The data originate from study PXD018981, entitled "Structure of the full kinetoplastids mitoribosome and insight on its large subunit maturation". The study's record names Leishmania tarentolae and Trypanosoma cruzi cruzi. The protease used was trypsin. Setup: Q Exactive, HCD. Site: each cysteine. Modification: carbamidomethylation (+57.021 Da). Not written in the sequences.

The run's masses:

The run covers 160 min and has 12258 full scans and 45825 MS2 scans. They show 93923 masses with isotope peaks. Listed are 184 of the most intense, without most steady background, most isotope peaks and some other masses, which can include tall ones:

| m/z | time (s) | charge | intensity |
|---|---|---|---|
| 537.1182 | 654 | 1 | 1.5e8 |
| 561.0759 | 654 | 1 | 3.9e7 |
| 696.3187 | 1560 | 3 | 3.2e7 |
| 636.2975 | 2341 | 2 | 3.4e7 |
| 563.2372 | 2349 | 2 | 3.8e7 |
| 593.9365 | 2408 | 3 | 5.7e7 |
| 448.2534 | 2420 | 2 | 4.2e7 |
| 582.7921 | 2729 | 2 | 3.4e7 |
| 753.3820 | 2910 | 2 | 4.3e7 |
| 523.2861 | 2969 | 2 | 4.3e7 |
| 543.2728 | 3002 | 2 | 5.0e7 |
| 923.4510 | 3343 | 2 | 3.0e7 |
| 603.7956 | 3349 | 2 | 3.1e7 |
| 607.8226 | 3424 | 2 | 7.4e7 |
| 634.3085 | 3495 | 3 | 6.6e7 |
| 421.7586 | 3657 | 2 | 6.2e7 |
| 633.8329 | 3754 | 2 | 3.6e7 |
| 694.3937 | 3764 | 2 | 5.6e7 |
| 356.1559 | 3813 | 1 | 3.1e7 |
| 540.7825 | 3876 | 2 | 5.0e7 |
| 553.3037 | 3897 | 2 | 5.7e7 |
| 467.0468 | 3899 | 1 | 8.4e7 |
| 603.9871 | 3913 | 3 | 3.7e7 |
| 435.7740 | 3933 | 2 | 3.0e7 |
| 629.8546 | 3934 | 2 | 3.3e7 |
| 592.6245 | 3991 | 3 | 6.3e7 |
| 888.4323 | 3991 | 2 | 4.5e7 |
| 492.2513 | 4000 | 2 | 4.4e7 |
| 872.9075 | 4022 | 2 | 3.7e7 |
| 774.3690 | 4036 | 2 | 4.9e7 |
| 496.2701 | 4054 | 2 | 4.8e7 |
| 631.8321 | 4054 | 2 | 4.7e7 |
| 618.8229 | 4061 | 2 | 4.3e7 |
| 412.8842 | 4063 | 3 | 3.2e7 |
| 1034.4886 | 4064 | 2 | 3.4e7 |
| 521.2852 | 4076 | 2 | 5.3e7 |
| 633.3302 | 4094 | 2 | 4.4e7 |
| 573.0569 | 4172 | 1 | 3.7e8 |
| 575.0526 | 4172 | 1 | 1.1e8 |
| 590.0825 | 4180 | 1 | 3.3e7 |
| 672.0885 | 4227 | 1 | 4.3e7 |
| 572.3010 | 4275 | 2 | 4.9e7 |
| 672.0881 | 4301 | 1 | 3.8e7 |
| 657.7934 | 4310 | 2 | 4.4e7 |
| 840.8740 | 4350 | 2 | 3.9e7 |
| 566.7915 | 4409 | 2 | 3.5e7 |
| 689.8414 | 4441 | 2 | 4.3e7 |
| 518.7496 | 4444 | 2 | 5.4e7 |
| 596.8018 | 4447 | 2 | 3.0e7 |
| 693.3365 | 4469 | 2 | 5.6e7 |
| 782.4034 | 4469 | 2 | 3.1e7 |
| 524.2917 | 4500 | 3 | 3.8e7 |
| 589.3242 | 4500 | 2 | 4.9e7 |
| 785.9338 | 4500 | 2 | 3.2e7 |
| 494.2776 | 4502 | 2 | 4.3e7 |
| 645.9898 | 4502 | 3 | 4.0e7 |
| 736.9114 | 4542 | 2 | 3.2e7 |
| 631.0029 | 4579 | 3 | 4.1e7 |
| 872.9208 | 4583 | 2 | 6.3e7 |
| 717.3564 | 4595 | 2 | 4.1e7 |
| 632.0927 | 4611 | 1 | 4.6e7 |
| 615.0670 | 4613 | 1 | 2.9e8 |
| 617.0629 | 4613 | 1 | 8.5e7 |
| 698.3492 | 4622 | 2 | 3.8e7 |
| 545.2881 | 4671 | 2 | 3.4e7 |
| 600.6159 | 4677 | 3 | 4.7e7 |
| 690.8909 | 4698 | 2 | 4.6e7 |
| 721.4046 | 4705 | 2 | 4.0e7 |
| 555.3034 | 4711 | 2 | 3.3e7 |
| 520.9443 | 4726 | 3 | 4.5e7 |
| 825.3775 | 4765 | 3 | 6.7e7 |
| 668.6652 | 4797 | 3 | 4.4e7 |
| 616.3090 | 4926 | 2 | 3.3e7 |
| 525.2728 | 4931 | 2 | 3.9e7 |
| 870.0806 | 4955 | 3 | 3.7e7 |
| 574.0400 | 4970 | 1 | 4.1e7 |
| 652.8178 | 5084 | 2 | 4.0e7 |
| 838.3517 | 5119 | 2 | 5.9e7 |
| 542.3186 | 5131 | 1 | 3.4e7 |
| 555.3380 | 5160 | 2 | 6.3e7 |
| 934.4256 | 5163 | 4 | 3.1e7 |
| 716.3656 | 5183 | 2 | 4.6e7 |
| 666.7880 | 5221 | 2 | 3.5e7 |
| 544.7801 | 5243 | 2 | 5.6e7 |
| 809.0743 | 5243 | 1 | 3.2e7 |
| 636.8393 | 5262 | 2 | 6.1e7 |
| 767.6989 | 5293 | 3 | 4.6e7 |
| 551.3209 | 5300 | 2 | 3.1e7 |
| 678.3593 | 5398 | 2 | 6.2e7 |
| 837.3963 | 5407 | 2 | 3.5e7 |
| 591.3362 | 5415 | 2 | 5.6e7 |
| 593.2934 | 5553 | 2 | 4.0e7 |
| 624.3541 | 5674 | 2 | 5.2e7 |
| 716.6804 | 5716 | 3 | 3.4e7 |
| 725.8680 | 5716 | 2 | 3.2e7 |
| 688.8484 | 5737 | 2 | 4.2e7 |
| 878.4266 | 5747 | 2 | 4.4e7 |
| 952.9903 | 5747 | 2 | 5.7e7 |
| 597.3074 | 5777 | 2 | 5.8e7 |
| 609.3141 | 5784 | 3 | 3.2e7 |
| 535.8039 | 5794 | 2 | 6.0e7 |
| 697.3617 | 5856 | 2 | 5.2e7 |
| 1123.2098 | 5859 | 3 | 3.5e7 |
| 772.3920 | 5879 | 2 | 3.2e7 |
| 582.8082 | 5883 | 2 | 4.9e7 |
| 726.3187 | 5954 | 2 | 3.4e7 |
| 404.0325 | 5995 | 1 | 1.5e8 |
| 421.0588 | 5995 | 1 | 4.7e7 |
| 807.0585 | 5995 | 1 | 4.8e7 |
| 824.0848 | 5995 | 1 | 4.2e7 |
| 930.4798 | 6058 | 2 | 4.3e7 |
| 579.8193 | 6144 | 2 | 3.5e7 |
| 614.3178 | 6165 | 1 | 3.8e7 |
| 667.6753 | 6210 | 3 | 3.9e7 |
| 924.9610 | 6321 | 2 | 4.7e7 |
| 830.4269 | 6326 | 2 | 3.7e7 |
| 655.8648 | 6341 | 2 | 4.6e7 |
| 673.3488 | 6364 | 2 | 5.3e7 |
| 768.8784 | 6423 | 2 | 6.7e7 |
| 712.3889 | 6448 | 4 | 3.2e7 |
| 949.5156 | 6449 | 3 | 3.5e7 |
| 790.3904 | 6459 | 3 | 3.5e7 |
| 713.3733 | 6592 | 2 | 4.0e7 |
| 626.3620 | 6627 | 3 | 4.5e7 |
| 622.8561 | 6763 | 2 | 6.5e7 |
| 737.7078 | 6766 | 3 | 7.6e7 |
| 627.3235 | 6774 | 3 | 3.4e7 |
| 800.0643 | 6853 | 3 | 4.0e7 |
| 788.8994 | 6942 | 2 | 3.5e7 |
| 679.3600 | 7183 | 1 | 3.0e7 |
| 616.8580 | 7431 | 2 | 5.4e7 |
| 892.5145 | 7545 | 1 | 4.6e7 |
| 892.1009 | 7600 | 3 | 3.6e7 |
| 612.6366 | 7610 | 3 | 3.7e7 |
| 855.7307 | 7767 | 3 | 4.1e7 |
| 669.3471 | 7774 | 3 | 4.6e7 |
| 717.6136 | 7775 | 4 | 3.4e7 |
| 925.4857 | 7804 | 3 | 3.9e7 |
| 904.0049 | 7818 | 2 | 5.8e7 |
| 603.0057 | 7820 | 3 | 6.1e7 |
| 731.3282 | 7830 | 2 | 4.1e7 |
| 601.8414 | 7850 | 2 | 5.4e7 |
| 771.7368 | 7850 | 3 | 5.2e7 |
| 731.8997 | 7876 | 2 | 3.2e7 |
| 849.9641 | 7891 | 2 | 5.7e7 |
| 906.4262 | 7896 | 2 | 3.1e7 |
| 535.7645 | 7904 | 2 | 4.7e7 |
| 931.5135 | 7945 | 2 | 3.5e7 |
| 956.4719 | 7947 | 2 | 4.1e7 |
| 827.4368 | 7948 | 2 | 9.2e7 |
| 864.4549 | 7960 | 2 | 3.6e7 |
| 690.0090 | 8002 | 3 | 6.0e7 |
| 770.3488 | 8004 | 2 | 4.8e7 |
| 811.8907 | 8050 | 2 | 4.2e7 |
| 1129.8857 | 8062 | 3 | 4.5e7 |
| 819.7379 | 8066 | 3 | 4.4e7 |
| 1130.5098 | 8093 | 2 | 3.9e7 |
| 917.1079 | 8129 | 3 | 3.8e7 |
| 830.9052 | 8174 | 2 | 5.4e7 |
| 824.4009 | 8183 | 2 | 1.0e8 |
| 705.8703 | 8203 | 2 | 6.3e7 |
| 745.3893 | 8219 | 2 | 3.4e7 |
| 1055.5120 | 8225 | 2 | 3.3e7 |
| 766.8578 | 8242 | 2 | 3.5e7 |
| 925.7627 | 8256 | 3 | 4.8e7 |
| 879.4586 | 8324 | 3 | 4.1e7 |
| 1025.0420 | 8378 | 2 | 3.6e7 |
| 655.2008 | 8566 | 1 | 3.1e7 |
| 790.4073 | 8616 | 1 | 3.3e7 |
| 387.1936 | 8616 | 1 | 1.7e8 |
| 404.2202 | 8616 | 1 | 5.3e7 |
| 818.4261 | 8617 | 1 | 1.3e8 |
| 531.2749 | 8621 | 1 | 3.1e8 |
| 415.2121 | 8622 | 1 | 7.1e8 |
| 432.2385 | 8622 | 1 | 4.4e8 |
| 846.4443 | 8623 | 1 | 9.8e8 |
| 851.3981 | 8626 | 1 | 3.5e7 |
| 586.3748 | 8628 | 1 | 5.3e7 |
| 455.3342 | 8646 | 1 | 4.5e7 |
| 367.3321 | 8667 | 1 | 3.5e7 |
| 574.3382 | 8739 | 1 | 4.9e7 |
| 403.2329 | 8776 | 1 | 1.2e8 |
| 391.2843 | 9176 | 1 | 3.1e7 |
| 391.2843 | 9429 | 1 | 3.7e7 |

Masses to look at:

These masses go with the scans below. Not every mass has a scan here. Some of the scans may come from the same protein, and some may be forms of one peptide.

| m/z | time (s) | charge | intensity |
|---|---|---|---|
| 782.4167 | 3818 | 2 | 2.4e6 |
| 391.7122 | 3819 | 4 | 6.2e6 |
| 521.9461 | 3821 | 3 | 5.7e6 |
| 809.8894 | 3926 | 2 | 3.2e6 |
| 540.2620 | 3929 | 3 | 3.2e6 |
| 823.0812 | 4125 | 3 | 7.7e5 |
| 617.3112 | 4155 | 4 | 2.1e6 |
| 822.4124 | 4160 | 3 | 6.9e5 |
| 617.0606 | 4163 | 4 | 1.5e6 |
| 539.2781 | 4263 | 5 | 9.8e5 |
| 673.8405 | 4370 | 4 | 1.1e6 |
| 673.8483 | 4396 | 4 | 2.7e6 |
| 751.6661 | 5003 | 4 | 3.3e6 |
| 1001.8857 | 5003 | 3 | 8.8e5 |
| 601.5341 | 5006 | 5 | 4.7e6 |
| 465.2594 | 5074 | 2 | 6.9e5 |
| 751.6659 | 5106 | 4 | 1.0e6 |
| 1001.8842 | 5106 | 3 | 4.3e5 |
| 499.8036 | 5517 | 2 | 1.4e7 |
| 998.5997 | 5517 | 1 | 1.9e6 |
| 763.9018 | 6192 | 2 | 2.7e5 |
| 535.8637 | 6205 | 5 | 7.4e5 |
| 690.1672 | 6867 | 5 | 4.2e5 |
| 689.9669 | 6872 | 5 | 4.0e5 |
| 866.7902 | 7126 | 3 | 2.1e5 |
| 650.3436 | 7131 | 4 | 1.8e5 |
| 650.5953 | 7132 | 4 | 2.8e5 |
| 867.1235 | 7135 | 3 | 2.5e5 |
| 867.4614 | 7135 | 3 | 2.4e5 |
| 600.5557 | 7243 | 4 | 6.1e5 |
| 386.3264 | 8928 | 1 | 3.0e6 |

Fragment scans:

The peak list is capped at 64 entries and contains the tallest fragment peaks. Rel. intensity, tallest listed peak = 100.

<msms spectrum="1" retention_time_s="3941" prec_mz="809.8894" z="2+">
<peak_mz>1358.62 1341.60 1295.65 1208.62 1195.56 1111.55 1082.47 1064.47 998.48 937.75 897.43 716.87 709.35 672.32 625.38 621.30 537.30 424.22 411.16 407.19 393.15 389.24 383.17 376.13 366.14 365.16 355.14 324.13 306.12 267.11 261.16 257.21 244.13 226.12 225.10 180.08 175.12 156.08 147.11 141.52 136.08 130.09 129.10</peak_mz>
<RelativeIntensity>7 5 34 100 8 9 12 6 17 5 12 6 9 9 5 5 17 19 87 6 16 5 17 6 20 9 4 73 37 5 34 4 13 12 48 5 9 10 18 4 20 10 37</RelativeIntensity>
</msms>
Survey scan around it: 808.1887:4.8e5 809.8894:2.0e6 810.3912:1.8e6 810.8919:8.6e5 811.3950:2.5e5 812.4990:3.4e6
Explained peaks:
- 147.11: y1 +K
- 261.16: y2 +N
- 424.22: y3 +Y
- 537.30: y4 +L
- 709.35: y6 +GD
- 897.43: y8 +ST
- 998.48: y9 +T
- 1111.55: y10 +L
- 1208.62: y11 +P
- 1295.65: y12 +S
- 716.87: y13++ +H
- 324.13: b3 +GEH
- 411.16: b4 +S
- 621.30: b6 +PL
- 1082.47: b11
- 1195.56: b12 +L
- 1358.62: b13 +Y
- 129.10: y1-H2O
- 130.09: y1-NH3
- 244.13: y2-NH3
- 407.19: y3-NH3
- 306.12: b3-H2O
- 393.15: b4-H2O
- 1064.47: b11-H2O
- 383.17: a4
- 225.10: int HS
- 267.11: int EH
- 136.08: Imm-Y
Suggested sequence: GEHSPLTSTGDLYNK
Match confidence: near certain
From: Uncharacterized protein (LtaPh_2710600, A0A640KKI3)

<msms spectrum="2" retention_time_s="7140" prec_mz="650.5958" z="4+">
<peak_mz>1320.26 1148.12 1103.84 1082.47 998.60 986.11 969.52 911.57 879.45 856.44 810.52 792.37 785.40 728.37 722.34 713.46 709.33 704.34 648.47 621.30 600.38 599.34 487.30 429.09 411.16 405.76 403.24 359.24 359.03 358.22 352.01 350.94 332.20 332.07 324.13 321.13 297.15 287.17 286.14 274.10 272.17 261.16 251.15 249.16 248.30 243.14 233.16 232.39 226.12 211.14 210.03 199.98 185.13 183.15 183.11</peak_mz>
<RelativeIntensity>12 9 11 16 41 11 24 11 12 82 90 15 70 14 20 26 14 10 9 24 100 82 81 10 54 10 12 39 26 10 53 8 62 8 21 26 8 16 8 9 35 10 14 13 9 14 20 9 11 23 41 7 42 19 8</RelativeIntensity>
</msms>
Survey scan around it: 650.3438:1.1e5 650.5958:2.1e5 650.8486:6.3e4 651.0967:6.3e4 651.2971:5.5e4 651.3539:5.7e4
Explained peaks:
- 359.24: y3 +ALR
- 487.30: y4 +Q
- 600.38: y5 +L
- 713.46: y6 +L
- 810.52: y7 +P
- 405.76: y7++
- 911.57: y8 +T
- 998.60: y9 +S
- 324.13: b3 +GEH
- 411.16: b4 +S
- 621.30: b6 +PL
- 722.34: b7 +T
- 1082.47: b11
- 704.34: b7-H2O
- 792.37: b15-NH3++
- 274.10: int TGD
- 286.14: int GDL
Suggested sequence: GEHSPLTSTGDLYNKSTPLLQALR isolated at M+1
Match confidence: near certain
From: Uncharacterized protein (LtaPh_2710600, A0A640KKI3)

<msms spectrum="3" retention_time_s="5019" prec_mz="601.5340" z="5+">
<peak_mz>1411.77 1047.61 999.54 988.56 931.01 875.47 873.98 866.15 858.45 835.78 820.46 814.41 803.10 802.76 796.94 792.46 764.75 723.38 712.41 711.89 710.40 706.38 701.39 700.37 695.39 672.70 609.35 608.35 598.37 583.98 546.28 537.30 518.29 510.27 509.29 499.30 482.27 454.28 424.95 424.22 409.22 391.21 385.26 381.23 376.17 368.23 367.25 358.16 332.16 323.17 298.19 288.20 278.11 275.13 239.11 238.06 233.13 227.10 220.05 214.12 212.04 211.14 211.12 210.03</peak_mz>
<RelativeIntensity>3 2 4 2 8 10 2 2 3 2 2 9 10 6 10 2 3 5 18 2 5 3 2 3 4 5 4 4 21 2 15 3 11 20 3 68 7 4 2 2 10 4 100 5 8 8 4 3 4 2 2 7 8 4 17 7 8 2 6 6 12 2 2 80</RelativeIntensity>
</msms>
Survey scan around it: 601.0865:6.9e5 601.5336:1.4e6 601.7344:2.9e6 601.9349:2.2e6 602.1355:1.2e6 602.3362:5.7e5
Explained peaks:
- 288.20: y2 +IR
- 385.26: y3 +P
- 499.30: y4 +N
- 598.37: y5 +V
- 712.41: y6 +N
- 875.47: y7 +Y
- 988.56: y8 +L
- 1411.77: y12
- 409.22: b4
- 546.28: b5 +H
- 796.94: b14++
- 672.70: b18+++
- 710.40: b19+++ +L
- 764.75: b20+++ +Y
- 802.76: b21+++ +N
- 835.78: b22+++ +V
- 367.25: y3-H2O
- 368.23: y3-NH3
- 482.27: y4-NH3
- 695.39: y6-NH3
- 858.45: y7-NH3
- 931.01: y16-H2O++
- 391.21: b4-H2O
- 999.54: b18-H2O++
- 381.23: a4
- 518.29: a5
- 211.12: int TH-CO
- 211.14: int PI
- 214.12: int NV
- 239.11: int TH
- 275.13: int HH
- 278.11: int YN
- 323.17: int PPQ
- 358.16: int THH-H2O
- 376.17: int THH
- 424.22: int PPQT
- 537.30: int PPQTL
- 700.37: int PPQTLY
- 803.10: b21+++ isotope
Suggested sequence: AVTHHPVVQRPVRDPPQTLYNVNPIR
Match confidence: very likely
From: Uncharacterized protein (LtaPh_2710600, A0A640KKI3)

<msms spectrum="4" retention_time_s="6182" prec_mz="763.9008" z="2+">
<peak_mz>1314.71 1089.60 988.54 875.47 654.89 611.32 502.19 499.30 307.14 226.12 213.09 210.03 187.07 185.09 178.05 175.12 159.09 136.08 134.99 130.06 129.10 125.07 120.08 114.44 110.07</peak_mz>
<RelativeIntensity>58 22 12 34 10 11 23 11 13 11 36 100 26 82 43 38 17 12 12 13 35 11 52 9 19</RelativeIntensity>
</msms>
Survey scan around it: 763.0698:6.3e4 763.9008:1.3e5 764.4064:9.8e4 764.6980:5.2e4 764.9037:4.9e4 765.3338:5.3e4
Compared with scan 3, this peptide measures about 1476.85 Da lighter. Recurring here: scan 3's y4, y7 and y8.
Explained peaks:
- 175.12: y1 +R
- 499.30: y4 +NPI
- 875.47: y7 +YNV
- 988.54: y8 +L
- 1089.60: y9 +T
- 1314.71: y11 +PQ
- 213.09: b2 +DP
- 185.09: a2
- 226.12: int PQ
- 136.08: Imm-Y
Suggested sequence: DPPQTLYNVNPIR
Match confidence: near certain
From: Uncharacterized protein (LtaPh_2710600, A0A640KKI3)

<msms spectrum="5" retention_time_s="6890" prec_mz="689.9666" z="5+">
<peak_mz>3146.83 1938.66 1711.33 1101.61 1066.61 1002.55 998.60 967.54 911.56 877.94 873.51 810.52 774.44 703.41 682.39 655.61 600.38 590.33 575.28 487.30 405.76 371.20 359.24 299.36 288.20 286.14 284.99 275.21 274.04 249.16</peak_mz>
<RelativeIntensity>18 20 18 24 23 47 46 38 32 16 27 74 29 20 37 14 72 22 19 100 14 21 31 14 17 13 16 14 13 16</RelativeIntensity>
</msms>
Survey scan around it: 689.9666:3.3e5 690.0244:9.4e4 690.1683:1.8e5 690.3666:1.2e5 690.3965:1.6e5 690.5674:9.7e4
Explained peaks:
- 288.20: y2 +LR
- 359.24: y3 +A
- 487.30: y4 +Q
- 600.38: y5 +L
- 810.52: y7 +PL
- 405.76: y7++
- 911.56: y8 +T
- 998.60: y9 +S
Suggested sequence: NPQHTLRGEHSPLTSTGDLYNKSTPLLQALR isolated at M+1
Match confidence: toss-up
From: Uncharacterized protein (LtaPh_2710600, A0A640KKI3), if the peptide is right

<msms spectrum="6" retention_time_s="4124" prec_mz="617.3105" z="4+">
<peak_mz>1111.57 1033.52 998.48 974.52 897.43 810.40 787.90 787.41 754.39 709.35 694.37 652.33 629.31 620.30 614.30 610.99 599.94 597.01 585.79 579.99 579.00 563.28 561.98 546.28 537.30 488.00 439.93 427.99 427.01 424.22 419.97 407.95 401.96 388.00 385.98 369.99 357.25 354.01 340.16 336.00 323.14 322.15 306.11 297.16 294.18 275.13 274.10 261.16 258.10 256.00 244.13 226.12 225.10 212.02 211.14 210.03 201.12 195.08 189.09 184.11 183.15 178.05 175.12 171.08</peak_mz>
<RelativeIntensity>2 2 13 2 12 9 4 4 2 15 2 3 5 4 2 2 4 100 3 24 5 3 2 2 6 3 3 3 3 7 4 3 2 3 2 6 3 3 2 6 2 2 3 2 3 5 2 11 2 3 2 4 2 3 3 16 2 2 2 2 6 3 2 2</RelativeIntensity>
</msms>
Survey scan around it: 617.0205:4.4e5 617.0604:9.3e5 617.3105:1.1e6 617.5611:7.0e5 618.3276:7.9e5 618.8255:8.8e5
Explained peaks:
- 261.16: y2 +NK
- 424.22: y3 +Y
- 537.30: y4 +L
- 652.33: y5 +D
- 709.35: y6 +G
- 810.40: y7 +T
- 897.43: y8 +S
- 998.48: y9 +T
- 1111.57: y10 +L
- 340.16: b3 +NPQ
- 1033.52: b9
- 585.79: b10++ +H
- 629.31: b11++ +S
- 244.13: y2-NH3
- 195.08: b2-NH3
- 322.15: b3-H2O
- 323.14: b3-NH3
- 620.30: b11-H2O++
- 184.11: a2
- 274.10: int TGD
Suggested sequence: NPQHTLRGEHSPLTSTGDLYNK isolated at M+1
Match confidence: near certain
From: Uncharacterized protein (LtaPh_2710600, A0A640KKI3)

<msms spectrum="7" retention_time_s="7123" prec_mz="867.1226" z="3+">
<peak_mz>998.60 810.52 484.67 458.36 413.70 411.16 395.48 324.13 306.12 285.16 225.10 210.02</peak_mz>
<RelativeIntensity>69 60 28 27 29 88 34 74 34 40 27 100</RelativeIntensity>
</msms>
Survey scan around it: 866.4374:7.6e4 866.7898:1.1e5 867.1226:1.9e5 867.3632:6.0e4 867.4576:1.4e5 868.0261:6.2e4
Explained peaks:
- 810.52: y7
- 998.60: y9 +ST
- 324.13: b3 +GEH
- 411.16: b4 +S
- 306.12: b3-H2O
- 225.10: int HS
Suggested sequence: GEHSPLTSTGDLYNKSTPLLQALR isolated at M+1
Match confidence: toss-up
From: Uncharacterized protein (LtaPh_2710600, A0A640KKI3), if the peptide is right

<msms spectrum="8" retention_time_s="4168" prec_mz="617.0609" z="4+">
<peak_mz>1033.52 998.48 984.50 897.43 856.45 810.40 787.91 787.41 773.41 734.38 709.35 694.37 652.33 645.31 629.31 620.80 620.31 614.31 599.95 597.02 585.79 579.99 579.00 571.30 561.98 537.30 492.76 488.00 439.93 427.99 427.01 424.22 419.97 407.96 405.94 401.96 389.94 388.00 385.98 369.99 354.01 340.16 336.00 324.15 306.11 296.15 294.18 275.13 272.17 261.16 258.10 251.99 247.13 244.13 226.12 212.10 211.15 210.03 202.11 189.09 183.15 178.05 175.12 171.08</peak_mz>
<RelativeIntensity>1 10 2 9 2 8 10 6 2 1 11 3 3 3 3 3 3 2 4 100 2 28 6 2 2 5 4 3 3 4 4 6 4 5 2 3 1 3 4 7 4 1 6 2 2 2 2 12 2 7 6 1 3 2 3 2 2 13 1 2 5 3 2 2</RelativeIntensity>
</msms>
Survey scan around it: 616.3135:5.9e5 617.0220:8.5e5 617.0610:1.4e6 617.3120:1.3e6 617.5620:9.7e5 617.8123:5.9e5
Relative to scan 1, this peptide measures about 846.45 Da heavier. Shared peaks include that scan's y2, y3, y4, y6, y8 and y9.
Explained peaks:
- 261.16: y2 +NK
- 424.22: y3 +Y
- 537.30: y4 +L
- 652.33: y5 +D
- 709.35: y6 +G
- 810.40: y7 +T
- 897.43: y8 +S
- 998.48: y9 +T
- 212.10: b2 +NP
- 340.16: b3 +Q
- 1033.52: b9
- 585.79: b10++ +H
- 629.31: b11++ +S
- 734.38: b13++ +PL
- 244.13: y2-NH3
- 620.31: b11-H2O++
- 620.80: b11-H2O++ isotope
Suggested sequence: NPQHTLRGEHSPLTSTGDLYNK
Match confidence: near certain
From: Uncharacterized protein (LtaPh_2710600, A0A640KKI3)

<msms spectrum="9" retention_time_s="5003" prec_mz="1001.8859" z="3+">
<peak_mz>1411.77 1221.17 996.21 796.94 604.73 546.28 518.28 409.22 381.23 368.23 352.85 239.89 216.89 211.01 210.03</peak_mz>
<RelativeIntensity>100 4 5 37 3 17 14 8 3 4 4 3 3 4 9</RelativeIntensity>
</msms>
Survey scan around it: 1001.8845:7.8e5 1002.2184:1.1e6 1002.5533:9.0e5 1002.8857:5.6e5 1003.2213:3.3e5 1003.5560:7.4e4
The same neutral mass as scan 3, in a different charge state and at about the same time. Recurring here: that scan's b4, b5, b14++ and y12.
Explained peaks:
- 1411.77: y12
- 409.22: b4
- 546.28: b5 +H
- 796.94: b14++
- 368.23: y3-NH3
- 1221.17: y21-NH3++
- 518.28: a5
- 996.21: prec-NH3+++
Suggested sequence: AVTHHPVVQRPVRDPPQTLYNVNPIR
Match confidence: toss-up
From: Uncharacterized protein (LtaPh_2710600, A0A640KKI3), if the peptide is right

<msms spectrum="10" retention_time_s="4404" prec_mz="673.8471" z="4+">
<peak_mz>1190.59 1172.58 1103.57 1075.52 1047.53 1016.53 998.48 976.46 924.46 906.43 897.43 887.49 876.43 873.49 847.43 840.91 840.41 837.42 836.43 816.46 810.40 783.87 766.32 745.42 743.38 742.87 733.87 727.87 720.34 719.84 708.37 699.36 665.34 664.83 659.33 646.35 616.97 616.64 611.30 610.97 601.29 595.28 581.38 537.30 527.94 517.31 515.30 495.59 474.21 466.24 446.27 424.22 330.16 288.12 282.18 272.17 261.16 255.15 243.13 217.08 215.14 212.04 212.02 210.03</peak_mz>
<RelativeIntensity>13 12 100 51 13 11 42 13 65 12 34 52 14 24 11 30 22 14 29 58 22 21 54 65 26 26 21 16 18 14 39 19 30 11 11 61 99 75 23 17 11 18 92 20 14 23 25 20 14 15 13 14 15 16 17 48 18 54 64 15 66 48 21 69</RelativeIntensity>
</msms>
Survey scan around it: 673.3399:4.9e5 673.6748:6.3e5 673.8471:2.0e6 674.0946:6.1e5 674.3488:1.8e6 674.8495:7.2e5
Compared with scan 8, this peptide measures about 227.14 Da heavier. Recurring here: scan 8's y2, y3, y4, y7, y8 and y9. Shifted by that mass, divided by the ion's charge: scan 8's b10++ to 699.36 (b12++ here), b11++ to 742.87 (b13++ here).
Explained peaks:
- 261.16: y2 +NK
- 424.22: y3 +Y
- 537.30: y4 +L
- 810.40: y7 +TGD
- 897.43: y8 +S
- 998.48: y9 +T
- 699.36: b12++
- 742.87: b13++ +S
- 495.59: b13+++
- 527.94: b14+++ +P
- 733.87: b13-H2O++
Suggested sequence: ARNPQHTLRGEHSPLTSTGDLYNK
Match confidence: very likely
From: Uncharacterized protein (LtaPh_2710600, A0A640KKI3)
Apparently also in the isolation window: IESEAAVEAATVR, charge 2, m/z 673.35; its peaks: b2 243.13, b3 330.16, y4 446.27, y5 517.31, b6 601.29, y6 646.35, y7 745.42, y8 816.46, y9 887.49, y10 1016.53, y11 1103.57

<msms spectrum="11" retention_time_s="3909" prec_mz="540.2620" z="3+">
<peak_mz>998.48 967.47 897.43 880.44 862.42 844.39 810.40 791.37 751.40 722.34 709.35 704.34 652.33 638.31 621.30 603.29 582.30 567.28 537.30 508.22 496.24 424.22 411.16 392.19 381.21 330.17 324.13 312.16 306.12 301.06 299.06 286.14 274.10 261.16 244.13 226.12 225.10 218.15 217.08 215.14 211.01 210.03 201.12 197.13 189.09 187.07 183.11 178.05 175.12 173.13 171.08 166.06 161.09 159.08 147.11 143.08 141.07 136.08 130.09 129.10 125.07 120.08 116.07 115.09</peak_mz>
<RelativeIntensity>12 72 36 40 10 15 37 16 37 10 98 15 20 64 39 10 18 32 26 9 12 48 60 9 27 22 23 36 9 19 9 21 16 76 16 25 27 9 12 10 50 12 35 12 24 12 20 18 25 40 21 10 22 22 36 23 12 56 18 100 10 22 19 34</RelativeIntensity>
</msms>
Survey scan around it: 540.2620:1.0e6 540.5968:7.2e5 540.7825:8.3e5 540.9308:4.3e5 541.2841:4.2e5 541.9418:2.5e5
Same neutral mass as scan 1, at another charge. Shared peaks include scan 1's b6, y1, y2, y3, y4, y6, y8 and y9.
Explained peaks:
- 147.11: y1 +K
- 261.16: y2 +N
- 424.22: y3 +Y
- 537.30: y4 +L
- 652.33: y5 +D
- 709.35: y6 +G
- 810.40: y7 +T
- 897.43: y8 +S
- 998.48: y9 +T
- 187.07: b2 +GE
- 324.13: b3 +H
- 411.16: b4 +S
- 508.22: b5 +P
- 621.30: b6 +L
- 722.34: b7 +T
- 129.10: y1-H2O
- 130.09: y1-NH3
- 244.13: y2-NH3
- 306.12: b3-H2O
- 603.29: b6-H2O
- 704.34: b7-H2O
- 791.37: b8-H2O
- 159.08: a2
- 161.09: int TS-CO
- 171.08: int TS-H2O
- 189.09: int TS
- 197.13: int LT-H2O
- 215.14: int LT
- 225.10: int HS
- 274.10: int TGD
- 286.14: int GDL
- 136.08: Imm-Y
Suggested sequence: GEHSPLTSTGDLYNK
Match confidence: near certain
From: Uncharacterized protein (LtaPh_2710600, A0A640KKI3)
Apparently also in the isolation window: ISEIAADYAK, charge 2, m/z 540.78; its peaks: b2 201.12, y2 218.15, b3 330.17, y3 381.21, y4 496.24, y5 567.28, y6 638.31, y7 751.40, y8 880.44, y9 967.47

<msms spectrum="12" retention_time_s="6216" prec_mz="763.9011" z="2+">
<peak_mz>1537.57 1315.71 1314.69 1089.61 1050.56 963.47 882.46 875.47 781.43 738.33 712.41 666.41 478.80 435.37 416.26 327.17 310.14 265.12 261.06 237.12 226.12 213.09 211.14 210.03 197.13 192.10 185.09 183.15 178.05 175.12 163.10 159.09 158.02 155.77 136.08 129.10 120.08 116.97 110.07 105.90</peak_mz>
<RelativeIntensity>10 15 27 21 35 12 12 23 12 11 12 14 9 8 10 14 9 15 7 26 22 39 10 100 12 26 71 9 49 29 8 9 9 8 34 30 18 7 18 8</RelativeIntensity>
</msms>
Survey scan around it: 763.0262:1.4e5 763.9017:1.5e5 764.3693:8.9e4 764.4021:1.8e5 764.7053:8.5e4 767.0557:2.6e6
The same precursor as scan 4. Shared peaks include scan 4's b2, y1, y7, y9 and y11.
Explained peaks:
- 175.12: y1 +R
- 712.41: y6
- 875.47: y7 +Y
- 1089.61: y9 +TL
- 1314.69: y11 +PQ
- 213.09: b2 +DP
- 310.14: b3 +P
- 185.09: a2
- 136.08: Imm-Y
Suggested sequence: DPPQTLYNVNPIR
Match confidence: near certain
From: Uncharacterized protein (LtaPh_2710600, A0A640KKI3)

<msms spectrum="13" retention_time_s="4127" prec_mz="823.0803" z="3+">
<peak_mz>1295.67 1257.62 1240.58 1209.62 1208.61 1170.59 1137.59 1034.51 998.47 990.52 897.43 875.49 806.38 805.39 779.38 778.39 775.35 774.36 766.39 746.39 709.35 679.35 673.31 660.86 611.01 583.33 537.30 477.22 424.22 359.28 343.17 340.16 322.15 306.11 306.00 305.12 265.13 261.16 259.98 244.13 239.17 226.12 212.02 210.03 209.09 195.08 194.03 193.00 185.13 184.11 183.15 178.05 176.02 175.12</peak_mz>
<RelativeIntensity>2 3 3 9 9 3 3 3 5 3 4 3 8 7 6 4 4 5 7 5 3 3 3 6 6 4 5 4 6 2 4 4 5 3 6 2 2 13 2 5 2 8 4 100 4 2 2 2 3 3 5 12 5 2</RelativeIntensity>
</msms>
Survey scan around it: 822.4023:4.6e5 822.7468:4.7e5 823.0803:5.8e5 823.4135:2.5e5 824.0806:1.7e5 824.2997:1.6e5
Explained peaks:
- 261.16: y2 +NK
- 424.22: y3 +Y
- 537.30: y4 +L
- 709.35: y6 +GD
- 897.43: y8 +ST
- 998.47: y9 +T
- 1208.61: y11 +PL
- 1295.67: y12 +S
- 340.16: b3 +NPQ
- 477.22: b4 +H
- 1170.59: b10
- 1257.62: b11 +S
- 244.13: y2-NH3
- 195.08: b2-NH3
- 322.15: b3-H2O
- 1240.58: b11-NH3
- 184.11: a2
- 343.17: int RGE
Suggested sequence: NPQHTLRGEHSPLTSTGDLYNK isolated at M+2
Match confidence: very likely
From: Uncharacterized protein (LtaPh_2710600, A0A640KKI3)

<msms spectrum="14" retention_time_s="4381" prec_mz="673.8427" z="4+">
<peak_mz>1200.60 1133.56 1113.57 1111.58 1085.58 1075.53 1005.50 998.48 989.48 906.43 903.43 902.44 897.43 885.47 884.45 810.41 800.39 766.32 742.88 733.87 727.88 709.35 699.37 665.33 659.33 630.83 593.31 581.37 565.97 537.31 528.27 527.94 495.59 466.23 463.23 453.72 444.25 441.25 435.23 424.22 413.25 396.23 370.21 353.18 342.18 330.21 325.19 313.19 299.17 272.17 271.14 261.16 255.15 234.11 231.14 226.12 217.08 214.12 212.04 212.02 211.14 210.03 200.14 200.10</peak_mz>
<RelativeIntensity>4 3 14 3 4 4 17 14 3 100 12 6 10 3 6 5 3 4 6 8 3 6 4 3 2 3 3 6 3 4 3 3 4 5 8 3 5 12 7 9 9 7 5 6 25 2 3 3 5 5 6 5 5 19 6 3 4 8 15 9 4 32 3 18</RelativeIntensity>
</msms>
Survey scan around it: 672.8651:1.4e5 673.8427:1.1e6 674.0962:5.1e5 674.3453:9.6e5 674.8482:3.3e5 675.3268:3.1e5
The same precursor as scan 10 and at about the same time. Shared peaks include that scan's b13+++, b14+++, y2, y3, y4, y7, y8 and y9.
Explained peaks:
- 261.16: y2 +NK
- 424.22: y3 +Y
- 537.31: y4 +L
- 709.35: y6 +GD
- 810.41: y7 +T
- 897.43: y8 +S
- 998.48: y9 +T
- 1111.58: y10 +L
- 630.83: b11++
- 699.37: b12++ +H
- 742.88: b13++ +S
- 495.59: b13+++
- 527.94: b14+++ +P
- 733.87: b13-H2O++
- 528.27: b14+++ isotope
Suggested sequence: ARNPQHTLRGEHSPLTSTGDLYNK
Match confidence: very likely
From: Uncharacterized protein (LtaPh_2710600, A0A640KKI3)

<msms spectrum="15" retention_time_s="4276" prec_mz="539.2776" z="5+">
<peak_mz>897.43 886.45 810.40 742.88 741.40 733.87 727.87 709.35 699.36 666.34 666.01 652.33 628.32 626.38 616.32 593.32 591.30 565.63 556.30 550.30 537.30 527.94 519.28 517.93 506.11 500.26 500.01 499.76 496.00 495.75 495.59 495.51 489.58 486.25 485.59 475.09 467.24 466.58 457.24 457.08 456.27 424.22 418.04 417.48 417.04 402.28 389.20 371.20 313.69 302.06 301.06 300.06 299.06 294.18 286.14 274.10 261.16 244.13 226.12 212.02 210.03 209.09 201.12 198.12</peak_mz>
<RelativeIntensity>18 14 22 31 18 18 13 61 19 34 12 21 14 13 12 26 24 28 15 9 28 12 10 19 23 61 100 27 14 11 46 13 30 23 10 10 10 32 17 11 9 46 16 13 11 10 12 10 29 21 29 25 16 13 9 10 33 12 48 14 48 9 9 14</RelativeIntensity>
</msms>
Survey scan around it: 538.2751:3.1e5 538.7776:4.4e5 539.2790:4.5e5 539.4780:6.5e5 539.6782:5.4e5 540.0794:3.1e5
Same neutral mass as scan 10, in a different charge state, but 2 min earlier. Shared peaks include that scan's b13++, b13+++, b14+++, y2, y3, y4, y7 and y8.
Explained peaks:
- 261.16: y2 +NK
- 424.22: y3 +Y
- 537.30: y4 +L
- 652.33: y5 +D
- 709.35: y6 +G
- 810.40: y7 +T
- 897.43: y8 +S
- 699.36: b12++
- 466.58: b12+++
- 742.88: b13++ +S
- 495.59: b13+++
- 527.94: b14+++ +P
- 565.63: b15+++ +L
- 244.13: y2-NH3
- 733.87: b13-H2O++
- 274.10: int TGD
- 286.14: int GDL
Suggested sequence: ARNPQHTLRGEHSPLTSTGDLYNK
Match confidence: very likely
From: Uncharacterized protein (LtaPh_2710600, A0A640KKI3)

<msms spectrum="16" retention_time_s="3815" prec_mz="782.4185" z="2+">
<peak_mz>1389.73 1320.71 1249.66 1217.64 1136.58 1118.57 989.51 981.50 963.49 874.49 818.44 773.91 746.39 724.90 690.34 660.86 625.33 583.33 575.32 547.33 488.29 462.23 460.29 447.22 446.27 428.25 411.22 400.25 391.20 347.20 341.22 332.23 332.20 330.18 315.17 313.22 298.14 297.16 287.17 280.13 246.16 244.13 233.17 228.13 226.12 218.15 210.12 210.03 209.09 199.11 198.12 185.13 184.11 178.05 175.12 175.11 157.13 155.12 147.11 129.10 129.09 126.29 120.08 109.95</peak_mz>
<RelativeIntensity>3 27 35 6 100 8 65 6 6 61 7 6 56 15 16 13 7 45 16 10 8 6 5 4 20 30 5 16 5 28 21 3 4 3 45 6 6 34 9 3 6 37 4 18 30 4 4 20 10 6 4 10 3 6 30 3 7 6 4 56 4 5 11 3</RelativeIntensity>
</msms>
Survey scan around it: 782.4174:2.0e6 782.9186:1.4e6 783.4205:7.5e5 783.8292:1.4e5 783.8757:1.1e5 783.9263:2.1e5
Explained peaks:
- 175.12: y1 +R
- 246.16: y2 +A
- 347.20: y3 +T
- 446.27: y4 +V
- 583.33: y5 +H
- 746.39: y6 +Y
- 874.49: y7 +K
- 989.51: y8 +D
- 1136.58: y9 +F
- 1249.66: y10 +L
- 625.33: y10++
- 1320.71: y11 +A
- 660.86: y11++
- 724.90: y12++ +K
- 244.13: b2 +DK
- 315.17: b3 +A
- 428.25: b4 +L
- 575.32: b5 +F
- 690.34: b6 +D
- 818.44: b7 +K
- 981.50: b8 +Y
- 1118.57: b9 +H
- 1217.64: b10 +V
- 1389.73: b12 +TA
- 330.18: y3-NH3
- 226.12: b2-H2O
- 297.16: b3-H2O
- 298.14: b3-NH3
- 411.22: b4-NH3
- 963.49: b8-H2O
- 287.17: a3
- 400.25: a4
- 547.33: a5
- 773.91: prec-NH3++
- 157.13: int AL-CO
- 185.13: int AL
- 313.22: int KAL
- 332.20: int ALF
- 391.20: int FDK
- 447.22: int ALFD
- 460.29: int KALF
- 120.08: Imm-F
Suggested sequence: DKALFDKYHVTAR
Match confidence: near certain
From: Uncharacterized protein (LtaPh_2710600, A0A640KKI3)

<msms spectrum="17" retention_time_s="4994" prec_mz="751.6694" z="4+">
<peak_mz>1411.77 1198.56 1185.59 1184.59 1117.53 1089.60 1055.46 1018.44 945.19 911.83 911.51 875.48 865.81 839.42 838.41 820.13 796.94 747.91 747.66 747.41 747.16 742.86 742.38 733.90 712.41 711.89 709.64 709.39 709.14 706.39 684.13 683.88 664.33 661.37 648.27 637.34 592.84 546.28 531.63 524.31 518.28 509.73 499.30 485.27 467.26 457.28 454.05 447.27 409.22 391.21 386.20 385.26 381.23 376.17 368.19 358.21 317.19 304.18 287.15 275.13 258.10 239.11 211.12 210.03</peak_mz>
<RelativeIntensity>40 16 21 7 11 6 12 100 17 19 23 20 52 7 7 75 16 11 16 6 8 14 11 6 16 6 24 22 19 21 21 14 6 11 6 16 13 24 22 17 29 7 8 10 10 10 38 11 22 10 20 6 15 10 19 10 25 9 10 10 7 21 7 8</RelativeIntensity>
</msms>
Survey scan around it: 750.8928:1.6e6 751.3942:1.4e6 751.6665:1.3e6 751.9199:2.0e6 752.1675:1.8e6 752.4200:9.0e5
Same neutral mass as scan 3, at another charge and at about the same time. Recurring here: scan 3's b4, b5, b14++, y3, y4, y6, y7 and y12.
Explained peaks:
- 385.26: y3 +PIR
- 499.30: y4 +N
- 712.41: y6 +NV
- 875.48: y7 +Y
- 1089.60: y9 +TL
- 1411.77: y12 +PPQ
- 706.39: y12++
- 820.13: y21+++
- 865.81: y22+++ +H
- 911.51: y23+++ +H
- 683.88: y23++++
- 945.19: y24+++ +T
- 709.14: y24++++
- 733.90: y25++++ +V
- 409.22: b4
- 546.28: b5 +H
- 485.27: b9++
- 661.37: b12++ +RPV
- 796.94: b14++ +RD
- 531.63: b14+++
- 391.21: b4-H2O
- 381.23: a4
- 518.28: a5
- 747.16: prec-H2O++++
- 747.41: prec-NH3++++
- 376.17: int THH
- 684.13: y23++++ isotope
- 709.39: y24++++ isotope
- 709.64: y24++++ 2nd isotope
- 747.66: prec-NH3++++ isotope
Suggested sequence: AVTHHPVVQRPVRDPPQTLYNVNPIR
Match confidence: very likely
From: Uncharacterized protein (LtaPh_2710600, A0A640KKI3)

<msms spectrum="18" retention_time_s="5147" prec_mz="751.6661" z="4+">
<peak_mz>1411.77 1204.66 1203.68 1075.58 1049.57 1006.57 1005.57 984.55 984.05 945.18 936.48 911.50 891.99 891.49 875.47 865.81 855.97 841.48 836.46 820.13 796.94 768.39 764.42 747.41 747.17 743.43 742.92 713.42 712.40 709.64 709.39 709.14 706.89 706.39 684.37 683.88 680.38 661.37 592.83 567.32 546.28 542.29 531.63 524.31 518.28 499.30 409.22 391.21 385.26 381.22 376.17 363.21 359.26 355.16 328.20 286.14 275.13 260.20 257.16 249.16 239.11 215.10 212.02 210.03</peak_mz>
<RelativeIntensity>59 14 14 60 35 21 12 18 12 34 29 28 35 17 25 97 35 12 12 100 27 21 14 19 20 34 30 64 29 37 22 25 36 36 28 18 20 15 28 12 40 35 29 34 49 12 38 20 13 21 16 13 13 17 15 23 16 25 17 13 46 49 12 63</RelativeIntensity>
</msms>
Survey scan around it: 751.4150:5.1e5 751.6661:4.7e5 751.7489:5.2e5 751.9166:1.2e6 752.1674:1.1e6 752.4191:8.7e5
The same neutral mass as scan 3, in a different charge state, but 2 min later. The peaks in common include scan 3's b4, b5, b14++, y3, y4, y6, y7 and y12.
Explained peaks:
- 385.26: y3 +PIR
- 499.30: y4 +N
- 712.40: y6 +NV
- 875.47: y7 +Y
- 1411.77: y12
- 706.39: y12++
- 891.49: y15++ +VRD
- 820.13: y21+++
- 865.81: y22+++ +H
- 911.50: y23+++ +H
- 683.88: y23++++
- 945.18: y24+++ +T
- 709.14: y24++++
- 409.22: b4
- 546.28: b5 +H
- 841.48: b8 +PVV
- 796.94: b14++
- 531.63: b14+++
- 391.21: b4-H2O
- 1204.66: b11-H2O
- 836.46: b15-H2O++
- 381.22: a4
- 518.28: a5
- 747.17: prec-H2O++++
- 747.41: prec-NH3++++
- 376.17: int THH
- 706.89: y12++ isotope
- 709.39: y24++++ isotope
- 709.64: y24++++ 2nd isotope
- 891.99: y15++ isotope
Suggested sequence: AVTHHPVVQRPVRDPPQTLYNVNPIR
Match confidence: very likely
From: Uncharacterized protein (LtaPh_2710600, A0A640KKI3)

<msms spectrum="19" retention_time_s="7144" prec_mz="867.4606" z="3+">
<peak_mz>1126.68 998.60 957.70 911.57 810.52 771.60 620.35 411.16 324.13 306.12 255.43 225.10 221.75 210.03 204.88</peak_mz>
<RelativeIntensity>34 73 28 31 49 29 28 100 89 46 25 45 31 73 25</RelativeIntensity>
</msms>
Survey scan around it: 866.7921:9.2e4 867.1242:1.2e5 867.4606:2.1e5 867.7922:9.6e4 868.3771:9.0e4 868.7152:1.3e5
Explained peaks:
- 810.52: y7
- 911.57: y8 +T
- 998.60: y9 +S
- 324.13: b3 +GEH
- 411.16: b4 +S
- 306.12: b3-H2O
- 225.10: int HS
Suggested sequence: GEHSPLTSTGDLYNKSTPLLQALR isolated at M+2
Match confidence: very likely
From: Uncharacterized protein (LtaPh_2710600, A0A640KKI3)

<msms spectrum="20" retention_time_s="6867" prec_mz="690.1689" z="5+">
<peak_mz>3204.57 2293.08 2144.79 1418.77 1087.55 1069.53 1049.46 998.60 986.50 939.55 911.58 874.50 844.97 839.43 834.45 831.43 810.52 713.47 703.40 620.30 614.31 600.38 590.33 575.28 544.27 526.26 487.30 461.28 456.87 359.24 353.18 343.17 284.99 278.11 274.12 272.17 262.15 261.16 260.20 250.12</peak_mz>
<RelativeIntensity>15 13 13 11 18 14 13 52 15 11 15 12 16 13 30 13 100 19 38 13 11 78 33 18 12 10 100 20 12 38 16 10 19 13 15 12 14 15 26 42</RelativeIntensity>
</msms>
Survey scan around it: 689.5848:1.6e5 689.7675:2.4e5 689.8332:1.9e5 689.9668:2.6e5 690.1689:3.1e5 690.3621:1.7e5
Explained peaks:
- 359.24: y3 +ALR
- 487.30: y4 +Q
- 600.38: y5 +L
- 713.47: y6 +L
- 810.52: y7 +P
- 911.58: y8 +T
- 998.60: y9 +S
- 844.97: y15++
- 620.30: b11-H2O++
- 250.12: int YN-CO
- 278.11: int YN
Suggested sequence: NPQHTLRGEHSPLTSTGDLYNKSTPLLQALR isolated at M+2
Match confidence: very likely
From: Uncharacterized protein (LtaPh_2710600, A0A640KKI3)

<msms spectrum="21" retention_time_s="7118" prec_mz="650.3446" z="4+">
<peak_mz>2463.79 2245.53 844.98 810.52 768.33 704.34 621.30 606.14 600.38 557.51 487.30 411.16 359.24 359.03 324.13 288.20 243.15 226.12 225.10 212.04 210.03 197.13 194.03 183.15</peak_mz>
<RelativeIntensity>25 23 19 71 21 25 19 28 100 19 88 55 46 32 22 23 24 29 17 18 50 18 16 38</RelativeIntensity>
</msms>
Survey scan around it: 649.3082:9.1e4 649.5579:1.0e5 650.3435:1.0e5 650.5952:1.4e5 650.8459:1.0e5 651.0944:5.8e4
Against scan 1, this peptide measures about 979.59 Da heavier. Recurring here: that scan's b3, b4 and b6.
Explained peaks:
- 288.20: y2 +LR
- 359.24: y3 +A
- 487.30: y4 +Q
- 600.38: y5 +L
- 810.52: y7 +PL
- 844.98: y15++
- 324.13: b3 +GEH
- 411.16: b4 +S
- 621.30: b6 +PL
- 704.34: b7-H2O
- 225.10: int HS
- 243.15: int NK
Suggested sequence: GEHSPLTSTGDLYNKSTPLLQALR
Match confidence: very likely
From: Uncharacterized protein (LtaPh_2710600, A0A640KKI3)

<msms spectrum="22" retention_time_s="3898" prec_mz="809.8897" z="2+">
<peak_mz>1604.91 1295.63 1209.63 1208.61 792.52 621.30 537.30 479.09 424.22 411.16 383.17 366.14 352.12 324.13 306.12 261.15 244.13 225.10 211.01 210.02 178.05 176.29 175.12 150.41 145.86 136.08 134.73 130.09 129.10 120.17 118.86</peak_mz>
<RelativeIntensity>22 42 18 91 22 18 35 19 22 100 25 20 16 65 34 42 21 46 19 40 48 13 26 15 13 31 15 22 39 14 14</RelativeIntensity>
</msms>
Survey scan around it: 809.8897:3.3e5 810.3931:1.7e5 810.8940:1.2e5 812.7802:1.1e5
The same precursor as scan 1. Recurring here: that scan's b3, b4, b6, y2, y3, y4, y11 and y12.
Explained peaks:
- 261.15: y2 +NK
- 424.22: y3 +Y
- 537.30: y4 +L
- 1208.61: y11
- 1295.63: y12 +S
- 324.13: b3 +GEH
- 411.16: b4 +S
- 621.30: b6 +PL
- 129.10: y1-H2O
- 130.09: y1-NH3
- 244.13: y2-NH3
- 306.12: b3-H2O
- 383.17: a4
- 225.10: int HS
- 136.08: Imm-Y
Suggested sequence: GEHSPLTSTGDLYNK
Match confidence: very likely
From: Uncharacterized protein (LtaPh_2710600, A0A640KKI3)

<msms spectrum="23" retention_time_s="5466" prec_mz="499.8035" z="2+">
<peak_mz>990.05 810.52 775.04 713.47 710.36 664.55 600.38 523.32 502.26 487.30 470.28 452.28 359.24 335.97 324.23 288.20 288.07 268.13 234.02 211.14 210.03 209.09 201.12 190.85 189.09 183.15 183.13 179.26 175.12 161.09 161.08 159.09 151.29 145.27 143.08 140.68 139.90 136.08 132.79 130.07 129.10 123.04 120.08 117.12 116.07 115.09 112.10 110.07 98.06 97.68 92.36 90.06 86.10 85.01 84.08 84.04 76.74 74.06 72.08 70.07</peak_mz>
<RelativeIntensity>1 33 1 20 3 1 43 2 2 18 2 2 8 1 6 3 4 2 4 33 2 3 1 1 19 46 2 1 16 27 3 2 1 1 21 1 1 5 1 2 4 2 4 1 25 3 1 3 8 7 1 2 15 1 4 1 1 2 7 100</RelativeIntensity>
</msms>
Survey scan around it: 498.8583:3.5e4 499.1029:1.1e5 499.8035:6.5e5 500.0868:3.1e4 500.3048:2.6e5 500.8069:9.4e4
Relative to scan 21, the neutral mass is about 1599.76 Da lighter. Recurring here: scan 21's y2, y3, y4, y5 and y7.
Explained peaks:
- 175.12: y1 +R
- 288.20: y2 +L
- 359.24: y3 +A
- 487.30: y4 +Q
- 600.38: y5 +L
- 713.47: y6 +L
- 810.52: y7 +P
- 189.09: b2 +ST
- 470.28: y4-NH3
- 268.13: b3-H2O
- 161.09: a2
- 183.15: int PL-CO
- 211.14: int PL
- 324.23: int PLL
- 452.28: int PLLQ
- 523.32: int PLLQA
- 70.07: Imm-P
- 74.06: Imm-T
- 84.04: Imm-Q-NH3
- 86.10: Imm-L/I
Suggested sequence: STPLLQALR
Match confidence: near certain
From: Uncharacterized protein (LtaPh_2710600, A0A640KKI3)

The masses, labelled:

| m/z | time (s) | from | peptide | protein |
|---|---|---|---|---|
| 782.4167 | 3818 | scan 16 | DKALFDKYHVTAR | Uncharacterized protein (A0A640KKI3) |
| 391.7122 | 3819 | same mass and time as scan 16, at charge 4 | DKALFDKYHVTAR | Uncharacterized protein (A0A640KKI3) |
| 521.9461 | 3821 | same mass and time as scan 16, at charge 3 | DKALFDKYHVTAR | Uncharacterized protein (A0A640KKI3) |
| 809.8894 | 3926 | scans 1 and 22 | GEHSPLTSTGDLYNK | Uncharacterized protein (A0A640KKI3) |
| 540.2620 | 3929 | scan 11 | GEHSPLTSTGDLYNK | Uncharacterized protein (A0A640KKI3) |
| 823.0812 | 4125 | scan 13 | NPQHTLRGEHSPLTSTGDLYNK isolated at M+2 | Uncharacterized protein (A0A640KKI3) |
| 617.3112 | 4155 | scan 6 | NPQHTLRGEHSPLTSTGDLYNK isolated at M+1 | Uncharacterized protein (A0A640KKI3) |
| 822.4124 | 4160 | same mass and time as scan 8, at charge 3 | NPQHTLRGEHSPLTSTGDLYNK | Uncharacterized protein (A0A640KKI3) |
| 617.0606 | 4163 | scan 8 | NPQHTLRGEHSPLTSTGDLYNK | Uncharacterized protein (A0A640KKI3) |
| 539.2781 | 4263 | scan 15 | ARNPQHTLRGEHSPLTSTGDLYNK | Uncharacterized protein (A0A640KKI3) |
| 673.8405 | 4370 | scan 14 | ARNPQHTLRGEHSPLTSTGDLYNK | Uncharacterized protein (A0A640KKI3) |
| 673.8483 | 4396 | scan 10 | ARNPQHTLRGEHSPLTSTGDLYNK | Uncharacterized protein (A0A640KKI3) |
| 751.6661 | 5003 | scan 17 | AVTHHPVVQRPVRDPPQTLYNVNPIR | Uncharacterized protein (A0A640KKI3) |
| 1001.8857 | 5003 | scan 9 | AVTHHPVVQRPVRDPPQTLYNVNPIR (uncertain) | Uncharacterized protein (A0A640KKI3), if the peptide is right |
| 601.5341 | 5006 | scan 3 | AVTHHPVVQRPVRDPPQTLYNVNPIR | Uncharacterized protein (A0A640KKI3) |
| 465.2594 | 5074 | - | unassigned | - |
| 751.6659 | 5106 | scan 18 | AVTHHPVVQRPVRDPPQTLYNVNPIR | Uncharacterized protein (A0A640KKI3) |
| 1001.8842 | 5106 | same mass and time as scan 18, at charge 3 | AVTHHPVVQRPVRDPPQTLYNVNPIR | Uncharacterized protein (A0A640KKI3) |
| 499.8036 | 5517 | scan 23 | STPLLQALR | Uncharacterized protein (A0A640KKI3) |
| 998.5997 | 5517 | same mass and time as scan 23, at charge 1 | STPLLQALR | Uncharacterized protein (A0A640KKI3) |
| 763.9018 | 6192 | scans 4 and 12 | DPPQTLYNVNPIR | Uncharacterized protein (A0A640KKI3) |
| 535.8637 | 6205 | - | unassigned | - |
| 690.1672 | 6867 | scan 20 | NPQHTLRGEHSPLTSTGDLYNKSTPLLQALR isolated at M+2 | Uncharacterized protein (A0A640KKI3) |
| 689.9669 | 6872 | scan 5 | NPQHTLRGEHSPLTSTGDLYNKSTPLLQALR isolated at M+1 (uncertain) | Uncharacterized protein (A0A640KKI3), if the peptide is right |
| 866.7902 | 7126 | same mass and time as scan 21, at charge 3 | GEHSPLTSTGDLYNKSTPLLQALR | Uncharacterized protein (A0A640KKI3) |
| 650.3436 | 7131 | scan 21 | GEHSPLTSTGDLYNKSTPLLQALR | Uncharacterized protein (A0A640KKI3) |
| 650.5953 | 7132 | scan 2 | GEHSPLTSTGDLYNKSTPLLQALR isolated at M+1 | Uncharacterized protein (A0A640KKI3) |
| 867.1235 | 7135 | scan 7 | GEHSPLTSTGDLYNKSTPLLQALR isolated at M+1 (uncertain) | Uncharacterized protein (A0A640KKI3), if the peptide is right |
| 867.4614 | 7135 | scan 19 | GEHSPLTSTGDLYNKSTPLLQALR isolated at M+2 | Uncharacterized protein (A0A640KKI3) |
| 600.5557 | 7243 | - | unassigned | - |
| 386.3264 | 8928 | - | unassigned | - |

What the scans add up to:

- Scans 1, 2, 3, 4, 6, 8, 10, 11, 12, 13, 14, 15, 16, 17, 18, 19, 20, 21, 22 and 23: 9 peptides of Uncharacterized protein (LtaPh_2710600, A0A640KKI3). These scans cover residues 864-896, 902-927 and 935-947 of its 996 residues. Scans 5, 7 and 9 may belong here too.